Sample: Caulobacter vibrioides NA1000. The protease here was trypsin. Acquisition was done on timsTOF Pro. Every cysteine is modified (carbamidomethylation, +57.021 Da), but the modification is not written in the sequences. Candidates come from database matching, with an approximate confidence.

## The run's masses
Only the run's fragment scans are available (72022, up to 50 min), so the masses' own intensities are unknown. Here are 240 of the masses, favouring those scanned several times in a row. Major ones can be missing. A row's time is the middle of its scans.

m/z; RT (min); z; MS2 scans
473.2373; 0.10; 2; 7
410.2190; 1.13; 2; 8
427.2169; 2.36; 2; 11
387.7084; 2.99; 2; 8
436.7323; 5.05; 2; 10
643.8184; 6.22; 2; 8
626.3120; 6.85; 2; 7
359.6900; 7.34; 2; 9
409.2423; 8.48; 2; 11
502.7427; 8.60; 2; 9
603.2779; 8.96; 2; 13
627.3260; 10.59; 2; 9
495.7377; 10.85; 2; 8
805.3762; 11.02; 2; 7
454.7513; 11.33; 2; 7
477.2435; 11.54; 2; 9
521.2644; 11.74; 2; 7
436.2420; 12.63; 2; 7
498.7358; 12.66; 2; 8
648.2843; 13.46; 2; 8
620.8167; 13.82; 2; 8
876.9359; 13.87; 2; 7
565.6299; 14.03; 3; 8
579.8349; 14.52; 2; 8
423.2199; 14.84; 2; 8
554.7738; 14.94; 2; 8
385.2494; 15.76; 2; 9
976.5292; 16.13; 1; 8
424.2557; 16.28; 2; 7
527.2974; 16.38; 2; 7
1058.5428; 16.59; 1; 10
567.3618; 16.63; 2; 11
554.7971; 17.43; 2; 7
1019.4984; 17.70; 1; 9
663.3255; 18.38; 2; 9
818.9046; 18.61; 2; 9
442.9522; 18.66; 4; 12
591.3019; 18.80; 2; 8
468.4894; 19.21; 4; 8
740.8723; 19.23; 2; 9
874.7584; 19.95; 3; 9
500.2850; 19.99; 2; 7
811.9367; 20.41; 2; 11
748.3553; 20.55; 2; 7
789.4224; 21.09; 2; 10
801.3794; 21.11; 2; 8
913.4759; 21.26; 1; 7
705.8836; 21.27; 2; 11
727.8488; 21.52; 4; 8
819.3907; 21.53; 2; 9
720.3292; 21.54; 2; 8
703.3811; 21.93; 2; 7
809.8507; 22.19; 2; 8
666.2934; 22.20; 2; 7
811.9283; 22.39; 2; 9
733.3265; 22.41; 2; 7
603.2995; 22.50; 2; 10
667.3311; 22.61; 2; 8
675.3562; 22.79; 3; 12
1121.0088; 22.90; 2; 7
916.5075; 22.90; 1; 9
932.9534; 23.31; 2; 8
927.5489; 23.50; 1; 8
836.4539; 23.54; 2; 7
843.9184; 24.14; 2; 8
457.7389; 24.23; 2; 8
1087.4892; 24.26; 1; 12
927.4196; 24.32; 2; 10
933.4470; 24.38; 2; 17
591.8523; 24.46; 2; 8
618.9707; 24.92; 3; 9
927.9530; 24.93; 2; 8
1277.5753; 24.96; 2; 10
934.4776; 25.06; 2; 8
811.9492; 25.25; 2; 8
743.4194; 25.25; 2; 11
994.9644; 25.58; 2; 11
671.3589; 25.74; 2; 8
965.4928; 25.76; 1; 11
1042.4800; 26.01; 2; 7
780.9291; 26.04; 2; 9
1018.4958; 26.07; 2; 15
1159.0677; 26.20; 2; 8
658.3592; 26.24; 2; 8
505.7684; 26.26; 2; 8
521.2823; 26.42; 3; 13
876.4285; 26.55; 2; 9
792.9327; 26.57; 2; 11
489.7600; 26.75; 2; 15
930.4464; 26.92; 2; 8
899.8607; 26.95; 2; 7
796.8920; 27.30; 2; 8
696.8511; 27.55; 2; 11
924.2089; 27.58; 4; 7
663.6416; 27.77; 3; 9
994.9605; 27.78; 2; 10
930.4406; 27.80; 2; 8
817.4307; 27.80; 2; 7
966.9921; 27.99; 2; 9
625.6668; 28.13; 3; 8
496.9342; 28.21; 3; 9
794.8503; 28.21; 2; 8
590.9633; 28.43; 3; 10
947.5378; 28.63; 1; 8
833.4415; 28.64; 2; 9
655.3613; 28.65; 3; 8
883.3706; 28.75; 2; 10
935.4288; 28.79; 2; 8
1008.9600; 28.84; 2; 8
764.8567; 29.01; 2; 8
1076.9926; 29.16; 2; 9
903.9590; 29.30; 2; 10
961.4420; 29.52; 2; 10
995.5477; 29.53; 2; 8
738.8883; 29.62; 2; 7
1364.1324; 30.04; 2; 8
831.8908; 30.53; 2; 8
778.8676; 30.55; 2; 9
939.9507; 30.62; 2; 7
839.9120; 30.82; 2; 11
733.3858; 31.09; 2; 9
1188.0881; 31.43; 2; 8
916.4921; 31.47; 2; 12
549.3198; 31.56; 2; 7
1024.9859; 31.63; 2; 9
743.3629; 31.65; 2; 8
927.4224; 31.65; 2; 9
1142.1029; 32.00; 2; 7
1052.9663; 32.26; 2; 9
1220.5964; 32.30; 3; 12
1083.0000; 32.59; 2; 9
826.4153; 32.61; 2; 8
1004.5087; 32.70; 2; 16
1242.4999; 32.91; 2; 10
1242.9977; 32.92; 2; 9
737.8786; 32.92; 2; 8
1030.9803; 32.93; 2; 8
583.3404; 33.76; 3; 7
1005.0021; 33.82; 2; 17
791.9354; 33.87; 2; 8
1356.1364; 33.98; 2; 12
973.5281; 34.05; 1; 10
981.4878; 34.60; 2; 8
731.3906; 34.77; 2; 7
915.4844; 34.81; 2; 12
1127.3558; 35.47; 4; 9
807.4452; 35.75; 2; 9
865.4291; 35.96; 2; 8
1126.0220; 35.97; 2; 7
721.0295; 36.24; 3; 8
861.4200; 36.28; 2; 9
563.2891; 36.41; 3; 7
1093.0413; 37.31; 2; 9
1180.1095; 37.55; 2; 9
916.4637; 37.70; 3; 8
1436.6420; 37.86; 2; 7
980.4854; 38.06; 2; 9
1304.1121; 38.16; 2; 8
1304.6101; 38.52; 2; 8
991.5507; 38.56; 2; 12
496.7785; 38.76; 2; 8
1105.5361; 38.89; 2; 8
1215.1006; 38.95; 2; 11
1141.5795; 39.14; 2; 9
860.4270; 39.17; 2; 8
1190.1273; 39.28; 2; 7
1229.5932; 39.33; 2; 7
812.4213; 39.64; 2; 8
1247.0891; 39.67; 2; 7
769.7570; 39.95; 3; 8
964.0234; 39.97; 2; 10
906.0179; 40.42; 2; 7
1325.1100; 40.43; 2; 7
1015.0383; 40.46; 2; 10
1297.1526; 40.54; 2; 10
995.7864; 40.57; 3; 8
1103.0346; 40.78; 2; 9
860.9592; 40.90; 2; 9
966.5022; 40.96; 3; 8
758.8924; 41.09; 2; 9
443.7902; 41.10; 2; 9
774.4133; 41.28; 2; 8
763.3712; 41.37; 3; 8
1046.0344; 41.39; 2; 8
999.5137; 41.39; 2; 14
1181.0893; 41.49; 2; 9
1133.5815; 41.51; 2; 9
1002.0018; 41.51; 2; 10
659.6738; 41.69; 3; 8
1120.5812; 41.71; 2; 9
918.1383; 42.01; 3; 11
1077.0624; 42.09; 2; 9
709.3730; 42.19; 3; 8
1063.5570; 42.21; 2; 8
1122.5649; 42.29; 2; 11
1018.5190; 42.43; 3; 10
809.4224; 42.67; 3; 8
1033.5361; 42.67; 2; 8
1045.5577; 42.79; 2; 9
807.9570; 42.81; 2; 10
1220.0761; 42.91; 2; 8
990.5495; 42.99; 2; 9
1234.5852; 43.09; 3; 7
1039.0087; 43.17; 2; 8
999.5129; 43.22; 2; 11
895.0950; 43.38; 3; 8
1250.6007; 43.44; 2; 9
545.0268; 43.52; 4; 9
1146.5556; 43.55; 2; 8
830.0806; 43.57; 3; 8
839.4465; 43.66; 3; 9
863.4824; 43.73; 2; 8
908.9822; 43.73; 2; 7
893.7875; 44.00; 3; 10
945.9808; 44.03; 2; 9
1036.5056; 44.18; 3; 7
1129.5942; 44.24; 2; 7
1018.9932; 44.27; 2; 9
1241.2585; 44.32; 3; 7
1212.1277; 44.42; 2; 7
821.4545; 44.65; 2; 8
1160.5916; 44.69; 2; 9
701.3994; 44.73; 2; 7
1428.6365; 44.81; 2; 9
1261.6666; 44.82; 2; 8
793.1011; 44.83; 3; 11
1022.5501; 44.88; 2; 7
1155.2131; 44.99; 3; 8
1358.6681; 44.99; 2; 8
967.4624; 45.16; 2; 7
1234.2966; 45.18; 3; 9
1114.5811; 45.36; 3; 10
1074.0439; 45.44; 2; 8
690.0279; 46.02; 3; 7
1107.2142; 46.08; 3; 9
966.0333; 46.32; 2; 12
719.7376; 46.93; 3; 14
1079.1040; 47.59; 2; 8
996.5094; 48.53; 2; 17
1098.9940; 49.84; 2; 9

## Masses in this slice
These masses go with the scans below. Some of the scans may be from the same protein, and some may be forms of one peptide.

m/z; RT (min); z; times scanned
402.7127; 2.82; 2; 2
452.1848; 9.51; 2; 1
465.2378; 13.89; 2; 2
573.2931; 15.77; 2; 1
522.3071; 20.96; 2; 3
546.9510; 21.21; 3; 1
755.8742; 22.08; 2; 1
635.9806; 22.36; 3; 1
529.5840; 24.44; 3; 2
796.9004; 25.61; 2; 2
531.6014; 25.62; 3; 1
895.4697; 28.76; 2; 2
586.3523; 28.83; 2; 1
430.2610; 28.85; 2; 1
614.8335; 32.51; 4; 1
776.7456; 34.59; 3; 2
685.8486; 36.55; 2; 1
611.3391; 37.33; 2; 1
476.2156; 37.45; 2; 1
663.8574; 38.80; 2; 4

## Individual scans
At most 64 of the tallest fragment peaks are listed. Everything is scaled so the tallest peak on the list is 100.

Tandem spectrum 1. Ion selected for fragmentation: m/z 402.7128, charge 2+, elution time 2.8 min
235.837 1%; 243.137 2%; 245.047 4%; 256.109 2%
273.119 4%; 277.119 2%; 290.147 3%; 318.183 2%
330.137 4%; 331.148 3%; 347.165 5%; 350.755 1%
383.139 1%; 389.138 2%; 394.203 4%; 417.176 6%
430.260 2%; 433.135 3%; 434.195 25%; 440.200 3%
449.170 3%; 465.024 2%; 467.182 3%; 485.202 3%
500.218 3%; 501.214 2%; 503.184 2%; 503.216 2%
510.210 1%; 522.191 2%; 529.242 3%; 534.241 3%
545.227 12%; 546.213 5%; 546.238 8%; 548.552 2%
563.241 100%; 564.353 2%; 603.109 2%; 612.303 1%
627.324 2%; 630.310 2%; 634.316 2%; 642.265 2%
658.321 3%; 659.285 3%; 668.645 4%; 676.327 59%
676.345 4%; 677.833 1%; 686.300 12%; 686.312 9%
Annotation:
y5 563.241
y6 676.327
y4 434.195
y5-H2O 545.227
y4-NH3 417.176
y3 347.165
y5-NH3 546.213
precursor-NH3²⁺ 394.203
y3-NH3 330.137
y2-NH3 273.119
y6-H2O 658.321
y2 290.147
b6 630.310
b6-H2O 612.303
Leading candidate: KIESGDR
P(correct): 99%

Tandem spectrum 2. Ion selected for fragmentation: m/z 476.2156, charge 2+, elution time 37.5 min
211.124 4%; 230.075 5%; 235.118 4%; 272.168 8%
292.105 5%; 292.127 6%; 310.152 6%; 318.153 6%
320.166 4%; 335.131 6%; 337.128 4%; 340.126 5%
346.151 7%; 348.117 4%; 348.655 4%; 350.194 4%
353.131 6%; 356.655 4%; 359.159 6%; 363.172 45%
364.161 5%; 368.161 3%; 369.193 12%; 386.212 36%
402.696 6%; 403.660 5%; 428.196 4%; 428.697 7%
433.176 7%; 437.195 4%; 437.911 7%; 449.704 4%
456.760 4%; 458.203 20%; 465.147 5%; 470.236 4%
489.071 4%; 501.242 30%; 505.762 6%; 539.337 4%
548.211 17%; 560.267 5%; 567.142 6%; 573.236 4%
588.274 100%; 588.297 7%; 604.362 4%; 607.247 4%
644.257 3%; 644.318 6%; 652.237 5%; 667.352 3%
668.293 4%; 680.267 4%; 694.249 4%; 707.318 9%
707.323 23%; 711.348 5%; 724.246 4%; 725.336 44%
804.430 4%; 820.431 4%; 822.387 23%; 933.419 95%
Annotation:
y5 588.274
y6²⁺ 363.172
y6 725.336
y3 386.212
y4 501.242
y7 822.387
y6-H2O 707.323
b5-H2O 548.211
y3-NH3 369.193
y2 272.168
b4-H2O 433.176
b3-H2O 346.151
y7-H2O²⁺ 402.696
b3 364.161
HSD internal 340.126
PH internal 235.118
b6 680.267
Leading candidate: EPHSDNPR
P(correct): 99%

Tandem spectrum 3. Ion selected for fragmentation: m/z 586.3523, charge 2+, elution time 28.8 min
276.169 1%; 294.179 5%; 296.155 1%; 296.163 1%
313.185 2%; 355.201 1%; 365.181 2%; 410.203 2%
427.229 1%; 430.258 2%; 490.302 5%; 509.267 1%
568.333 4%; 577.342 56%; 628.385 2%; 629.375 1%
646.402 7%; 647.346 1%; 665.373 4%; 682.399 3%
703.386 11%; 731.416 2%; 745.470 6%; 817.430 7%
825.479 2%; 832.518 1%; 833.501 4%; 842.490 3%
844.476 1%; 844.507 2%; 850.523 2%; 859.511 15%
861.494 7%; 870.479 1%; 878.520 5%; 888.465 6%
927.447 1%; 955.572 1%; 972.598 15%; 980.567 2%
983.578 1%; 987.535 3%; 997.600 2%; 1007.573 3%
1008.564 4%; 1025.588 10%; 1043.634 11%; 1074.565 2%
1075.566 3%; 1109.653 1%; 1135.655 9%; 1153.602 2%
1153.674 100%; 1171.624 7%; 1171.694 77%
Annotation:
precursor 1171.694
precursor-H2O²⁺ 577.342
y8 972.598
y7 859.511
y9 1043.634
b9 1025.588
b8-NH3 861.494
y5 646.402
y6 745.470
y4 490.302
y2 294.179
b8 878.520
b6-NH3 665.373
b9-NH3 1008.564
b6 682.399
b9-H2O 1007.573
y7-NH3 842.490
b3 313.185
b4-NH3 410.203
y7²⁺ 430.258
a8 850.523
y5-NH3 629.375
b5-NH3 509.267
b4 427.229
b3-NH3 296.163
y2-H2O 276.169
y8-NH3 955.572
Leading candidate: QALNVRPVFK
P(correct): 99%

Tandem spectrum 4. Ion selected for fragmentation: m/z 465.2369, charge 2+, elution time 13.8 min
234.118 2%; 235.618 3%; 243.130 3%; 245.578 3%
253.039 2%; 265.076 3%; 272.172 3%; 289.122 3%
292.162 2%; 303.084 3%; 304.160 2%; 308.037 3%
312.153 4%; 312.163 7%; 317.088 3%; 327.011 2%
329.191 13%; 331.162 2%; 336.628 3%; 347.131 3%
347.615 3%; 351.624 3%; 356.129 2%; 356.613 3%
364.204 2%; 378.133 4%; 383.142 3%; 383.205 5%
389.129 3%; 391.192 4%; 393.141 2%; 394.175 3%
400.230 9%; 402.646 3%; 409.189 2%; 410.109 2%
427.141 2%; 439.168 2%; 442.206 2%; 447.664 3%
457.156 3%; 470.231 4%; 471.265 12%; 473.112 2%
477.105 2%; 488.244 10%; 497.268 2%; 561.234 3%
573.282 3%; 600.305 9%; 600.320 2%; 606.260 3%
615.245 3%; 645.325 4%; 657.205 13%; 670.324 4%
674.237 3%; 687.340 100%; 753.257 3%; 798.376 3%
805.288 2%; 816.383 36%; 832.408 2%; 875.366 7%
Annotation:
y7 687.340
y8 816.383
y3 329.191
y5 471.265
y4 400.230
y6 600.305
y3-NH3 312.163
y4-NH3 383.205
y7-NH3 670.324
b3-H2O 312.153
b2 243.130
y8-H2O 798.376
y2 272.172
Leading candidate: IESEAAGPR
P(correct): 99%

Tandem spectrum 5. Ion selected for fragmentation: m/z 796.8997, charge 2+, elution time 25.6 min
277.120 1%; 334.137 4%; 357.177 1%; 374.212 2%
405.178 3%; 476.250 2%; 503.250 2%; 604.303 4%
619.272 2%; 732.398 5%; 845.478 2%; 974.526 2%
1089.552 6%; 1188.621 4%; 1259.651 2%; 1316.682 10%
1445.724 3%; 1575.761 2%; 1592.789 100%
Annotation:
precursor 1592.789
y12 1316.682
y9 1089.552
y6 732.398
y5 604.303
b3 334.137
y10 1188.621
y13 1445.724
b4 405.178
y8 974.526
y7 845.478
y4 503.250
y11 1259.651
b6 619.272
y3 374.212
EGAV internal 357.177
b2 277.120
Leading candidate: FEGAVDELKTEQAR
P(correct): 99%

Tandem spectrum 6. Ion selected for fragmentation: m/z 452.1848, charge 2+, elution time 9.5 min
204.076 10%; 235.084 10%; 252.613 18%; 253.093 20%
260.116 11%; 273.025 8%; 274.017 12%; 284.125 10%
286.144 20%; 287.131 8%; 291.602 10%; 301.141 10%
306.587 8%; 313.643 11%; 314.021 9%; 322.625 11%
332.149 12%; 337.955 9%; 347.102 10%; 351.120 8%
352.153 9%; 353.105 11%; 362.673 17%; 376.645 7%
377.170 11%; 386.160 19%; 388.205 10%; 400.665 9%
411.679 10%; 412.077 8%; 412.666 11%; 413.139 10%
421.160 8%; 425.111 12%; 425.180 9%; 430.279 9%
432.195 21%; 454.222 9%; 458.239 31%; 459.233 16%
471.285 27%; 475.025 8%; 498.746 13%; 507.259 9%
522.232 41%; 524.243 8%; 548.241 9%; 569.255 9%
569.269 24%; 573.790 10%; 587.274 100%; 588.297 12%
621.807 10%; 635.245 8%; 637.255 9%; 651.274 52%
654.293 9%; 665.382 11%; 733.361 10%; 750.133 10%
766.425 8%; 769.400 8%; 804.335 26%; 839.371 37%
Annotation:
y5-CH4SO 587.274
y5 651.274
y4 522.232
y4-CH4SO 458.239
b2 253.093
y6-NH3²⁺ 386.160
y4-H2O²⁺ 252.613
b2-H2O 235.084
b5-H2O²⁺ 291.602
y2-NH3 287.131
Leading candidate: DHEAM(ox)ER
P(correct): 90%

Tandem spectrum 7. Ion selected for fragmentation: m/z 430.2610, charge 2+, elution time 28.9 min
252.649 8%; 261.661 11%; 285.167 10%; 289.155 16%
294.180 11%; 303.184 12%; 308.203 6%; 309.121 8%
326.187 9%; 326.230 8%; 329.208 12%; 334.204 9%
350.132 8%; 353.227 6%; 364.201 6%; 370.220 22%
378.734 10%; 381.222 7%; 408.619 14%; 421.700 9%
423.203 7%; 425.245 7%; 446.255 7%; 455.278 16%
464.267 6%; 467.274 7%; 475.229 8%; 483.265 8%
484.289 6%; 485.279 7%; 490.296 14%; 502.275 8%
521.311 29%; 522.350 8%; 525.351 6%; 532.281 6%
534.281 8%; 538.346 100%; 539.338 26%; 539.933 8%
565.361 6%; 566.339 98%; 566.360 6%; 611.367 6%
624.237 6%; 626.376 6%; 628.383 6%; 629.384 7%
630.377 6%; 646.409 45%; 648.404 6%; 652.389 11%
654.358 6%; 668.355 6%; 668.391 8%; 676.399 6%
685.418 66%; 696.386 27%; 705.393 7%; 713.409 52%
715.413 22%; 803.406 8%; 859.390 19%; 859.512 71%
Compared with scan 3, this peptide measures about 312.18 Da lighter. The peaks in common include scan 3's y2, y4 and y5. Moved by the same mass: that scan's b6 to 370.220 (b3 here), b8 to 566.339 (b5 here), b9 to 713.409 (b6 here).
Annotation:
a5 538.346
b5 566.339
precursor 859.512
a6 685.418
b6 713.409
y5 646.409
b6-NH3 696.386
b3 370.220
y4 490.296
y2 294.180
b4 467.274
y5-NH3 629.384
VRP internal 353.227
Leading candidate: NVRPVFK
P(correct): 95%

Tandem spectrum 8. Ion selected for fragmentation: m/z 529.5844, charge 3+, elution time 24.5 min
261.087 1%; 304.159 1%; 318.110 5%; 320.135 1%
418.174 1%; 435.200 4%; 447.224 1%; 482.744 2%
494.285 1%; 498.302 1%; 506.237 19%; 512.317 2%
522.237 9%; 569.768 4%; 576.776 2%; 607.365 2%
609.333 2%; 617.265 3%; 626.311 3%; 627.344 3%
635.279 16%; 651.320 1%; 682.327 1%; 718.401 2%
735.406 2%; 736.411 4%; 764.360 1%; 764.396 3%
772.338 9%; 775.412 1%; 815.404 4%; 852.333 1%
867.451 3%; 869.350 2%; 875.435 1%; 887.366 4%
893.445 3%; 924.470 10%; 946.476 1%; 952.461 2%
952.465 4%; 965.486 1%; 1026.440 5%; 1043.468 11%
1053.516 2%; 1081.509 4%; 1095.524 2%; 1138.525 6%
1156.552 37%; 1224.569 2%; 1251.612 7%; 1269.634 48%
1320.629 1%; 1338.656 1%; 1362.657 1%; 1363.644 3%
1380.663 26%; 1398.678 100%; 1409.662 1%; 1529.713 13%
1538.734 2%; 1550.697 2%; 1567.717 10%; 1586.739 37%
Annotation:
y11 1398.678
y10 1269.634
y9 1156.552
precursor 1586.739
y11-H2O 1380.663
y4 506.237
y5 635.279
y12 1529.713
y8 1043.468
a8 924.470
y6 772.338
y8²⁺ 522.237
y10-H2O 1251.612
b3 318.110
y8-NH3 1026.440
b8 952.465
b7 815.404
y3 435.200
y7 887.366
b9 1081.509
y9-H2O²⁺ 569.768
y10-H2O²⁺ 626.311
y5-H2O 617.265
b10²⁺ 576.776
a9 1053.516
EIIR internal 512.317
y7-H2O 869.350
y3-NH3 418.174
ME internal 261.087
IIRD internal 498.302
y2 304.159
Leading candidate: GMEIIRDHEAMER
P(correct): 99%

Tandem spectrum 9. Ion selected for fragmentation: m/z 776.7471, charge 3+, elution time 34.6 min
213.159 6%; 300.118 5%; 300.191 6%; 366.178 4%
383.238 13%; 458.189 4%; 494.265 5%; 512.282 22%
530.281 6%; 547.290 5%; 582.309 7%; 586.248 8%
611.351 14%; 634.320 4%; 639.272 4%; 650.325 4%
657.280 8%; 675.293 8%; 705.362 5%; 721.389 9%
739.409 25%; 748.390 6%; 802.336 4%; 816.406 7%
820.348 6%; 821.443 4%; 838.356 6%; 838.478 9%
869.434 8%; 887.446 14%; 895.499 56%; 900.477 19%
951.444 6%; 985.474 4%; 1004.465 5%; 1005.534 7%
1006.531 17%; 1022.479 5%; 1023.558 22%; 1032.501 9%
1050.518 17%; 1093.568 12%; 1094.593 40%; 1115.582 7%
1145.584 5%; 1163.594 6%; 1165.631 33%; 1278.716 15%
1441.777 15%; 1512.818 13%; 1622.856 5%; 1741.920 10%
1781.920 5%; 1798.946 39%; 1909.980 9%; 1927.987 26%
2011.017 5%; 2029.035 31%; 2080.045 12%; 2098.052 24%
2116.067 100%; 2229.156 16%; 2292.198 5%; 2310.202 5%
Annotation:
y20 2116.067
y8 895.499
y10 1094.593
y17 1798.946
y11 1165.631
y19 2029.035
y18 1927.987
y6 739.409
y20-H2O 2098.052
y9 1023.558
y4 512.282
b10 1050.518
y9-NH3 1006.531
y21 2229.156
y13 1441.777
y12 1278.716
b9 887.446
y5 611.351
y3 383.238
y14 1512.818
y16 1741.920
y7 838.478
y18-H2O 1909.980
y13²⁺ 721.389
b10-H2O 1032.501
b9-H2O 869.434
b8 816.406
b11 1163.594
b2 213.159
b5 530.281
b3 300.191
y15-H2O 1622.856
y17-NH3 1781.920
y19-H2O 2011.017
b11-H2O 1145.584
y7-NH3 821.443
VEH internal 366.178
Leading candidate: VLSTEGTQAYLAAQGVQVEHVK
P(correct): 99%

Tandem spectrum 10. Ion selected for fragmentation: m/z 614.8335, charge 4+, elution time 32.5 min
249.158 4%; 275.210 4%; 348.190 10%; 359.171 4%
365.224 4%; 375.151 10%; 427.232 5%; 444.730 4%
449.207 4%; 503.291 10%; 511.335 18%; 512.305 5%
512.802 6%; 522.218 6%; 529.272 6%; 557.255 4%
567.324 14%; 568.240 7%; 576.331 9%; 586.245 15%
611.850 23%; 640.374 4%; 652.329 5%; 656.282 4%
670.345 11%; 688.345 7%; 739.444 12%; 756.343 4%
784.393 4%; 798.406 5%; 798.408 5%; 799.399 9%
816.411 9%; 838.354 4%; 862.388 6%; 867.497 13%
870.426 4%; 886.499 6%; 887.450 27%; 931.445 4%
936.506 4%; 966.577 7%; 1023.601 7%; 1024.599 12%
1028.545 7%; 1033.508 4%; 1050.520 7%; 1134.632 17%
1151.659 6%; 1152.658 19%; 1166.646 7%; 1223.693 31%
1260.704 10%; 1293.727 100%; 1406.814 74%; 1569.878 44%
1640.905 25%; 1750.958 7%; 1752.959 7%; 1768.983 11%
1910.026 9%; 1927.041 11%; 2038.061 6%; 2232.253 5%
Relative to scan 9, this peptide measures about 128.09 Da heavier. Recurring here: scan 9's b8, b9 and b10. Shifted by that mass: scan 9's y3 to 511.335 (y4 here), y4 to 640.374 (y5 here), y5 to 739.444 (y6 here), y6 to 867.497 (y7 here), y7 to 966.577 (y8 here).
Annotation:
y12 1293.727
y13 1406.814
y14 1569.878
b9 887.450
y15 1640.905
y11²⁺ 611.850
y4 511.335
y10-NH3 1134.632
y10-H2O²⁺ 567.324
y7 867.497
y6 739.444
y18 1927.041
b7-H2O 670.345
y16 1768.983
AYL internal 348.190
y9-H2O²⁺ 503.291
STEG internal 375.151
b8 816.411
y10²⁺ 576.331
b8-NH3 799.399
y18-NH3 1910.026
y8 966.577
b10 1050.520
y19²⁺ 1028.545
y9 1023.601
y16-H2O 1750.958
b7 688.345
y10 1151.659
y9²⁺ M+1 512.802
y19-H2O 2038.061
y9²⁺ 512.305
b8-H2O 798.406
y2 275.210
b9-NH3 870.426
b20-NH3²⁺ 1033.508
y5 640.374
Leading candidate: VLSTEGTQAYLAAQGVQVEHVKK
P(correct): 99%

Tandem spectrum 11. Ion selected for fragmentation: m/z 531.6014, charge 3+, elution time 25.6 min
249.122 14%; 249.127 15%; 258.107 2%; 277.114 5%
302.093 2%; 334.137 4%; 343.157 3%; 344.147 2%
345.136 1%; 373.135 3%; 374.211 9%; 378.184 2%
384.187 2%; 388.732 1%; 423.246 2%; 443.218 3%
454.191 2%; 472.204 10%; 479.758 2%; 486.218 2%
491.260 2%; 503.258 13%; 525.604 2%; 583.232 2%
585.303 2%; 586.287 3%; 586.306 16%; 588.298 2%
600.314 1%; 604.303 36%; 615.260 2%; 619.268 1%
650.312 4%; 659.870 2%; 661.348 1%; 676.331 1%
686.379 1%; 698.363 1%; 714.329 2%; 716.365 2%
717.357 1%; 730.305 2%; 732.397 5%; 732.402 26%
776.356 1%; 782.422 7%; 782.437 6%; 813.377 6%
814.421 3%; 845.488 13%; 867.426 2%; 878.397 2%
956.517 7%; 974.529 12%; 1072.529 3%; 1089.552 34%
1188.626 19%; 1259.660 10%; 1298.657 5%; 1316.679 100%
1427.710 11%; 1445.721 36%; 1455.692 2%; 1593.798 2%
The same neutral mass as scan 5, in a different charge state and at about the same time. Shared peaks include scan 5's y6, y7, y8, y9, y10, y11, y12 and y13.
Annotation:
y12 1316.679
y13 1445.721
y5 604.303
y9 1089.552
y6 732.402
y10 1188.626
y10-NH3²⁺ 586.306
a2 249.122
y4 503.258
y7 845.488
y8 974.529
y13-H2O 1427.710
y11 1259.660
y3 374.211
y8-H2O 956.517
b2 277.114
y12-H2O 1298.657
b3 334.137
y5-H2O 586.287
b10-H2O 1072.529
y7²⁺ 423.246
EQ internal 258.107
precursor-H2O³⁺ 525.604
b7-H2O 730.305
VDE internal 344.147
b6 619.268
Leading candidate: FEGAVDELKTEQAR
P(correct): 99%

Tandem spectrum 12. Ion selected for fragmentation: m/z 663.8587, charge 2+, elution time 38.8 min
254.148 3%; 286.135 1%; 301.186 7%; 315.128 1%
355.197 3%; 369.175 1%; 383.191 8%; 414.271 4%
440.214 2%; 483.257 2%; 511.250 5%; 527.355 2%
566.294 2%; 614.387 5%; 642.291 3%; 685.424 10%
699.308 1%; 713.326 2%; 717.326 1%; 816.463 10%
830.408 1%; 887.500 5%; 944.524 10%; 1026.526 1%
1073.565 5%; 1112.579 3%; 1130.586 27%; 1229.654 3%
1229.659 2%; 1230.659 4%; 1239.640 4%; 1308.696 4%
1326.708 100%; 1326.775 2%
Annotation:
y6 685.424
y8 887.500
b6 642.291
b4 440.214
Leading candidate: (pyro)-QTVQMALALNVR
P(correct): 55%

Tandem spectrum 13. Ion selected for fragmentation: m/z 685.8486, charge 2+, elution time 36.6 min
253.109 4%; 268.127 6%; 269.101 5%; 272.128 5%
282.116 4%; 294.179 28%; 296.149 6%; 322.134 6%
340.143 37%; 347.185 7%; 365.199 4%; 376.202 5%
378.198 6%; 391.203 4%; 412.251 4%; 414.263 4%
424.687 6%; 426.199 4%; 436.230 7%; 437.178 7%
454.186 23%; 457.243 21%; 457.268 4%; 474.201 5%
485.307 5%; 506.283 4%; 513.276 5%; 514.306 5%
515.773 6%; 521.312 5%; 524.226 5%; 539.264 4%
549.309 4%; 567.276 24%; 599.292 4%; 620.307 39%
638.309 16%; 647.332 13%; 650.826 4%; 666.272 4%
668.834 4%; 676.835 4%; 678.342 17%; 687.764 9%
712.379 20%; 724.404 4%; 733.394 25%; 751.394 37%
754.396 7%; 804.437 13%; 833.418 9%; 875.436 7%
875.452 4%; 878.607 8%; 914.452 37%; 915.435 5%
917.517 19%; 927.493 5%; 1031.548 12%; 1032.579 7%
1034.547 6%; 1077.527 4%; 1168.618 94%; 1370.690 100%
Annotation:
precursor 1370.690
y9 1168.618
y4 620.307
b3 340.143
b7 751.394
b8 914.452
y2 294.179
y5 733.394
b5 567.276
b4 454.186
y3 457.243
y7 917.517
b6 638.309
y6 804.437
y8 1031.548
HNLA internal 436.230
b3-H2O 322.134
b7²⁺ 376.202
YYF internal 474.201
b9 1077.527
b9²⁺ 539.264
precursor-H2O²⁺ 676.835
Leading candidate: AMHNLALYYFK
P(correct): 99%

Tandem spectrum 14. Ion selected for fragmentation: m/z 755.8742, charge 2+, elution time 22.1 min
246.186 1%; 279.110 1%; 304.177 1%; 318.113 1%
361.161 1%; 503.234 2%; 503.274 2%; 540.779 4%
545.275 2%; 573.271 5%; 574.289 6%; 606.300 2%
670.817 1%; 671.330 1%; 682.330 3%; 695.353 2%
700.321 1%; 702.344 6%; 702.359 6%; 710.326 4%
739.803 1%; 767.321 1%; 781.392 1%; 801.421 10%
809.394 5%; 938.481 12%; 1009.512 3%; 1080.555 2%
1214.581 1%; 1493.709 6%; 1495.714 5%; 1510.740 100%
Annotation:
precursor 1510.740
y8 938.481
y7 801.421
y6 702.359
y5 574.289
b8 809.394
b6 573.271
y10²⁺ 540.779
b7 710.326
y9 1009.512
a7 682.330
y10 1080.555
a6 545.275
y11²⁺ 606.300
y12²⁺ 670.817
GEM internal 318.113
Leading candidate: LGEMAAHVQAAEQR
P(correct): 99%

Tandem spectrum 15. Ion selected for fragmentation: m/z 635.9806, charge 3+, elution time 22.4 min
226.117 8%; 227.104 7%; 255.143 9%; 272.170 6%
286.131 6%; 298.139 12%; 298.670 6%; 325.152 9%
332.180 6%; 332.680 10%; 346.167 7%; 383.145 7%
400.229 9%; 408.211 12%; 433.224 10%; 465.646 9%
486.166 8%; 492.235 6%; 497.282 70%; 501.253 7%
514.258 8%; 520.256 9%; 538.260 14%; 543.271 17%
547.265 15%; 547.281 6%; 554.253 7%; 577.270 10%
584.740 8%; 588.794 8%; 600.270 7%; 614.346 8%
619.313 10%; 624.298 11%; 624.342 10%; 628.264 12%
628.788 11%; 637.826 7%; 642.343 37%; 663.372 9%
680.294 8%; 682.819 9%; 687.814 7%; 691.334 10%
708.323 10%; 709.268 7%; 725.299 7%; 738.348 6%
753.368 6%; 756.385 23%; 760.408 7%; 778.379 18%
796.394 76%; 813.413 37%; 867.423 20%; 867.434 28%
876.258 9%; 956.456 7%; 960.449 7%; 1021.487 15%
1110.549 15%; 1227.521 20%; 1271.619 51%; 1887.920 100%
Annotation:
y8 796.394
y5 497.282
b8 813.413
b6 642.343
y9 867.434
b7 756.385
y8-H2O 778.379
b5 543.271
b10-H2O 1021.487
b11 1110.549
y11²⁺ 547.265
y11-H2O²⁺ 538.260
b3-NH3 298.139
b6-H2O 624.342
y2-NH3 255.143
y4 400.229
b10²⁺ 520.256
a6 614.346
PGA internal 226.117
PE internal 227.104
y2 272.170
y7-H2O²⁺ 332.180
y15-NH3²⁺ 738.348
Leading candidate: KADVEVNGPEADT(-h2o)TPGAPR
P(correct): 35%
Not ruled out: KADVEVNGPEADTT(-h2o)PGAPR (prob. 35%); KADVEVNGPEAD(-h2o)TTPGAPR (prob. 15%)
The doubt is over which residue is modified.

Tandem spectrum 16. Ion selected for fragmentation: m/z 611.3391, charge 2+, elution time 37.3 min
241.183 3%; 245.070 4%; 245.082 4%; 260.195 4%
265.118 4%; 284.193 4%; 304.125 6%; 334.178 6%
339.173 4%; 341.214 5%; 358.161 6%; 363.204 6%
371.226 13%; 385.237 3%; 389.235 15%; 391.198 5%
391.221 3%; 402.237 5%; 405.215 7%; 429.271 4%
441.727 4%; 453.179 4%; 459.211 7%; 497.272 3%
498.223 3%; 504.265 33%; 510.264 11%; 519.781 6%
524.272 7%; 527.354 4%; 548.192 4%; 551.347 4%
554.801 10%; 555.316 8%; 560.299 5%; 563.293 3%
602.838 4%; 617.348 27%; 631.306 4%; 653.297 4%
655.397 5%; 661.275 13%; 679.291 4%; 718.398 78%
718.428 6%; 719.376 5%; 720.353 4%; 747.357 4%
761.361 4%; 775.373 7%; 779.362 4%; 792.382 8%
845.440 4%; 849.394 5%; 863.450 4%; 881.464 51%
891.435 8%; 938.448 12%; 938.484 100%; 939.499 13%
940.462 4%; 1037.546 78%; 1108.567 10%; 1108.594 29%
Annotation:
y8 938.484
y6 718.398
y9 1037.546
y7 881.464
y4 504.265
y10 1108.594
y5 617.348
y3 389.235
y3-H2O 371.226
y9-H2O²⁺ 510.264
y10²⁺ 554.801
TLDE internal 459.211
LDE internal 358.161
AVGY internal 391.198
b4 341.214
b3 284.193
precursor-NH3²⁺ 602.838
y7-H2O 863.450
YT internal 265.118
y2 260.195
Leading candidate: LAVGYTLDELK
P(correct): 99%

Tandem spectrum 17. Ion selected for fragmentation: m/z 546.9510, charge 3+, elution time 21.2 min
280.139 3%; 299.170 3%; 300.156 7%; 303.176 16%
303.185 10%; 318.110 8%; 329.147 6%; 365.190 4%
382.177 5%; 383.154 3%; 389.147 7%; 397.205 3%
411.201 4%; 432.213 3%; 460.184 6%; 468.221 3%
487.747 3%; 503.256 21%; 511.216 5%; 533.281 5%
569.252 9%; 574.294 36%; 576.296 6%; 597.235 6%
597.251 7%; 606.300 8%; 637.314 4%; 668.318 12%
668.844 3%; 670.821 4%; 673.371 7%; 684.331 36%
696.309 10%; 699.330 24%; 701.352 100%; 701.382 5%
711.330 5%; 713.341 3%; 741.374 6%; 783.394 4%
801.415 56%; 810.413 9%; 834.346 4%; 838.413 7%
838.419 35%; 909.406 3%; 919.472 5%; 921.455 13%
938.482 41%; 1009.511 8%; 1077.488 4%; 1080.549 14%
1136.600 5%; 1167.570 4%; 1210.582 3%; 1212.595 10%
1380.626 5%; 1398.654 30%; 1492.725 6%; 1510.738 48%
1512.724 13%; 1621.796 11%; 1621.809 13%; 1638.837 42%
Relative to scan 14, the neutral mass is about 128.10 Da heavier. The peaks in common include scan 14's y5, y7, y8, y9, y10, y11²⁺ and y12²⁺. Moved by the same mass: that scan's b6 to 701.352 (b7 here), b7 to 838.419 (b8 here).
Annotation:
b7 701.352
y7 801.415
y14 1510.738
precursor 1638.837
y8 938.482
b7-NH3 684.331
y5 574.294
b8 838.419
y13²⁺ 699.330
y4 503.256
y2 303.176
y10 1080.549
y8-NH3 921.455
GEM internal 318.110
y9 1009.511
y11²⁺ 606.300
LGE internal 300.156
GEMA internal 389.147
a7 673.371
y14-H2O 1492.725
AEQ internal 329.147
y13-NH3 1380.626
b10²⁺ 533.281
b9-H2O 919.472
b11 1136.600
y12²⁺ 670.821
b8-NH3²⁺ 411.201
HVQ internal 365.190
b13²⁺ 668.844
y3 432.213
AAH internal 280.139
VQA internal 299.170
Leading candidate: KLGEMAAHVQAAEQR
P(correct): 98%

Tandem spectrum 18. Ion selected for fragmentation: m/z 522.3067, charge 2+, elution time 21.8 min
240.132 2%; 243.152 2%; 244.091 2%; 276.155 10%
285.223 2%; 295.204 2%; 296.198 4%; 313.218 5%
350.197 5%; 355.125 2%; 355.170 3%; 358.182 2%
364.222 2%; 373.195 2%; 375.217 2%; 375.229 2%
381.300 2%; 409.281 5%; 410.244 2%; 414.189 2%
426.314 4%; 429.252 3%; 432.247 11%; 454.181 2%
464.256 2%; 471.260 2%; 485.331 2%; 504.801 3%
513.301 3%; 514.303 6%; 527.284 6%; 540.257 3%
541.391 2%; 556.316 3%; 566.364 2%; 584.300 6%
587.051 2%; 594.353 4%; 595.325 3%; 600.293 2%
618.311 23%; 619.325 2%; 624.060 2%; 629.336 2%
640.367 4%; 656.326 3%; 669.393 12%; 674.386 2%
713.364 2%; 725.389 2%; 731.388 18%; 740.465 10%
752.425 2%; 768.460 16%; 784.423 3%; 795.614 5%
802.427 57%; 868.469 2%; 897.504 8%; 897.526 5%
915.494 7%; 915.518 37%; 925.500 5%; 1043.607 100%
Annotation: -
Leading candidate: unidentified

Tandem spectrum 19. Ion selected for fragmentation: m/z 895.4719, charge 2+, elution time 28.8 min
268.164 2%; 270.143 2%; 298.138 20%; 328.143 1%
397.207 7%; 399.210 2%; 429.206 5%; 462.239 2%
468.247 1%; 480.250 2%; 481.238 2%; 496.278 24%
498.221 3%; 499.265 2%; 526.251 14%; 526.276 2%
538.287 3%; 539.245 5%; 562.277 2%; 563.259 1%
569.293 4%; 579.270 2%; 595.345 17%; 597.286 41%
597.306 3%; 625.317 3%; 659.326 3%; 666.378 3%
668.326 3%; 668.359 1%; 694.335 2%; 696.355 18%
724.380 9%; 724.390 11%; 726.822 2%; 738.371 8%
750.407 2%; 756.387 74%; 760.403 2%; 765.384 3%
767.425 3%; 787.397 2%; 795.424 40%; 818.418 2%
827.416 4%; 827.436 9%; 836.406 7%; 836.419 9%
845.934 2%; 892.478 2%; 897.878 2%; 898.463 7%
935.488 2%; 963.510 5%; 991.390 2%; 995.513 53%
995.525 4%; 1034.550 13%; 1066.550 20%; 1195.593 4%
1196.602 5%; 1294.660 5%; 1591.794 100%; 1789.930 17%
Annotation:
y16 1591.794
y7 756.387
y10 995.513
PAEVEA internal 597.286
b8 795.424
b5 496.278
y11 1066.550
PAE internal 298.138
precursor 1789.930
b6 595.345
PAEVE internal 526.251
b11 1034.550
b7 724.390
y7-H2O 738.371
VPAE internal 397.207
y9 898.463
y12 M+1 1196.602
y13 1294.660
PPTNE internal 539.245
b10 963.510
y12 1195.593
a8 767.425
y5 562.277
y16-H2O²⁺ 787.397
VPA internal 268.164
y17²⁺ 845.934
b9 892.478
Leading candidate: VVPAEVEAPAAPPTNEAK
P(correct): 99%

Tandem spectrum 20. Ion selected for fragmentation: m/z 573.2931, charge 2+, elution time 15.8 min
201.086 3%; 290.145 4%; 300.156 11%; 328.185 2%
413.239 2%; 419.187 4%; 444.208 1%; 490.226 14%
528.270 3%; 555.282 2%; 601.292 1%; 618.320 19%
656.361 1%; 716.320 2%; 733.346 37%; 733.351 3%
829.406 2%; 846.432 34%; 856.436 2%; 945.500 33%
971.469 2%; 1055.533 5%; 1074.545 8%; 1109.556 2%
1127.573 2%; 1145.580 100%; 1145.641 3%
Annotation:
precursor 1145.580
y6 733.346
y7 846.432
y8 945.500
y5 618.320
y4 490.226
b3 300.156
y9 1074.545
y2 290.145
y3 419.187
b5 528.270
b2 201.086
y6-NH3 716.320
b8 856.436
b9 971.469
VID internal 328.185
y7-NH3 829.406
b4 413.239
b6 656.361
y5-NH3 601.292
DKAE internal 444.208
Leading candidate: AEVIDKAEDR
P(correct): 99%

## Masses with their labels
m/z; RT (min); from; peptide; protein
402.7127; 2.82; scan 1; KIESGDR; podJ
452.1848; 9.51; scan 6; DHEAM(ox)ER; carB
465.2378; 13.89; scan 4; IESEAAGPR; podJ
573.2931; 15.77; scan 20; AEVIDKAEDR; carB
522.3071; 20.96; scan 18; unlabelled; -
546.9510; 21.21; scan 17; KLGEMAAHVQAAEQR; podJ
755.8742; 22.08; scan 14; LGEMAAHVQAAEQR; podJ
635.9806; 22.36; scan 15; KADVEVNGPEADT(-h2o)TPGAPR (site uncertain); podJ
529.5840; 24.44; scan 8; GMEIIRDHEAMER; carB
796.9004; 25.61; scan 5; FEGAVDELKTEQAR; podJ
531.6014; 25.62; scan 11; FEGAVDELKTEQAR; podJ
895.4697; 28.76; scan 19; VVPAEVEAPAAPPTNEAK; podJ
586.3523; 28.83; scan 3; QALNVRPVFK; carB
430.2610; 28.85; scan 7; NVRPVFK; carB
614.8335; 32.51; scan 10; VLSTEGTQAYLAAQGVQVEHVKK; carB
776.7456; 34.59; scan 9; VLSTEGTQAYLAAQGVQVEHVK; carB
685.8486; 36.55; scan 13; AMHNLALYYFK; podJ
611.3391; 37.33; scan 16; LAVGYTLDELK; carB
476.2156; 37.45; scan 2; EPHSDNPR; carB
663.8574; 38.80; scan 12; (pyro)-QTVQMALALNVR (uncertain); carB, if the peptide is right

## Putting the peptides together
- Scans 1, 4, 5, 11, 13, 14, 15, 17 and 19: 8 peptides of Localization factor PodJL (podJ, B8GXA0). These scans cover residues 136-149, 157-165, 302-316, 682-700, 710-727, 736-742 and 796-806 of its 974 residues.
- Scans 2, 3, 6, 7, 8, 9, 10, 16 and 20: 9 peptides of Carbamoyl phosphate synthase large chain (carB, Q9A4D6). These scans cover residues 120-129, 326-336, 520-529, 736-748, 846-853 and 997-1019 of its 1099 residues. Scan 12 may belong here too.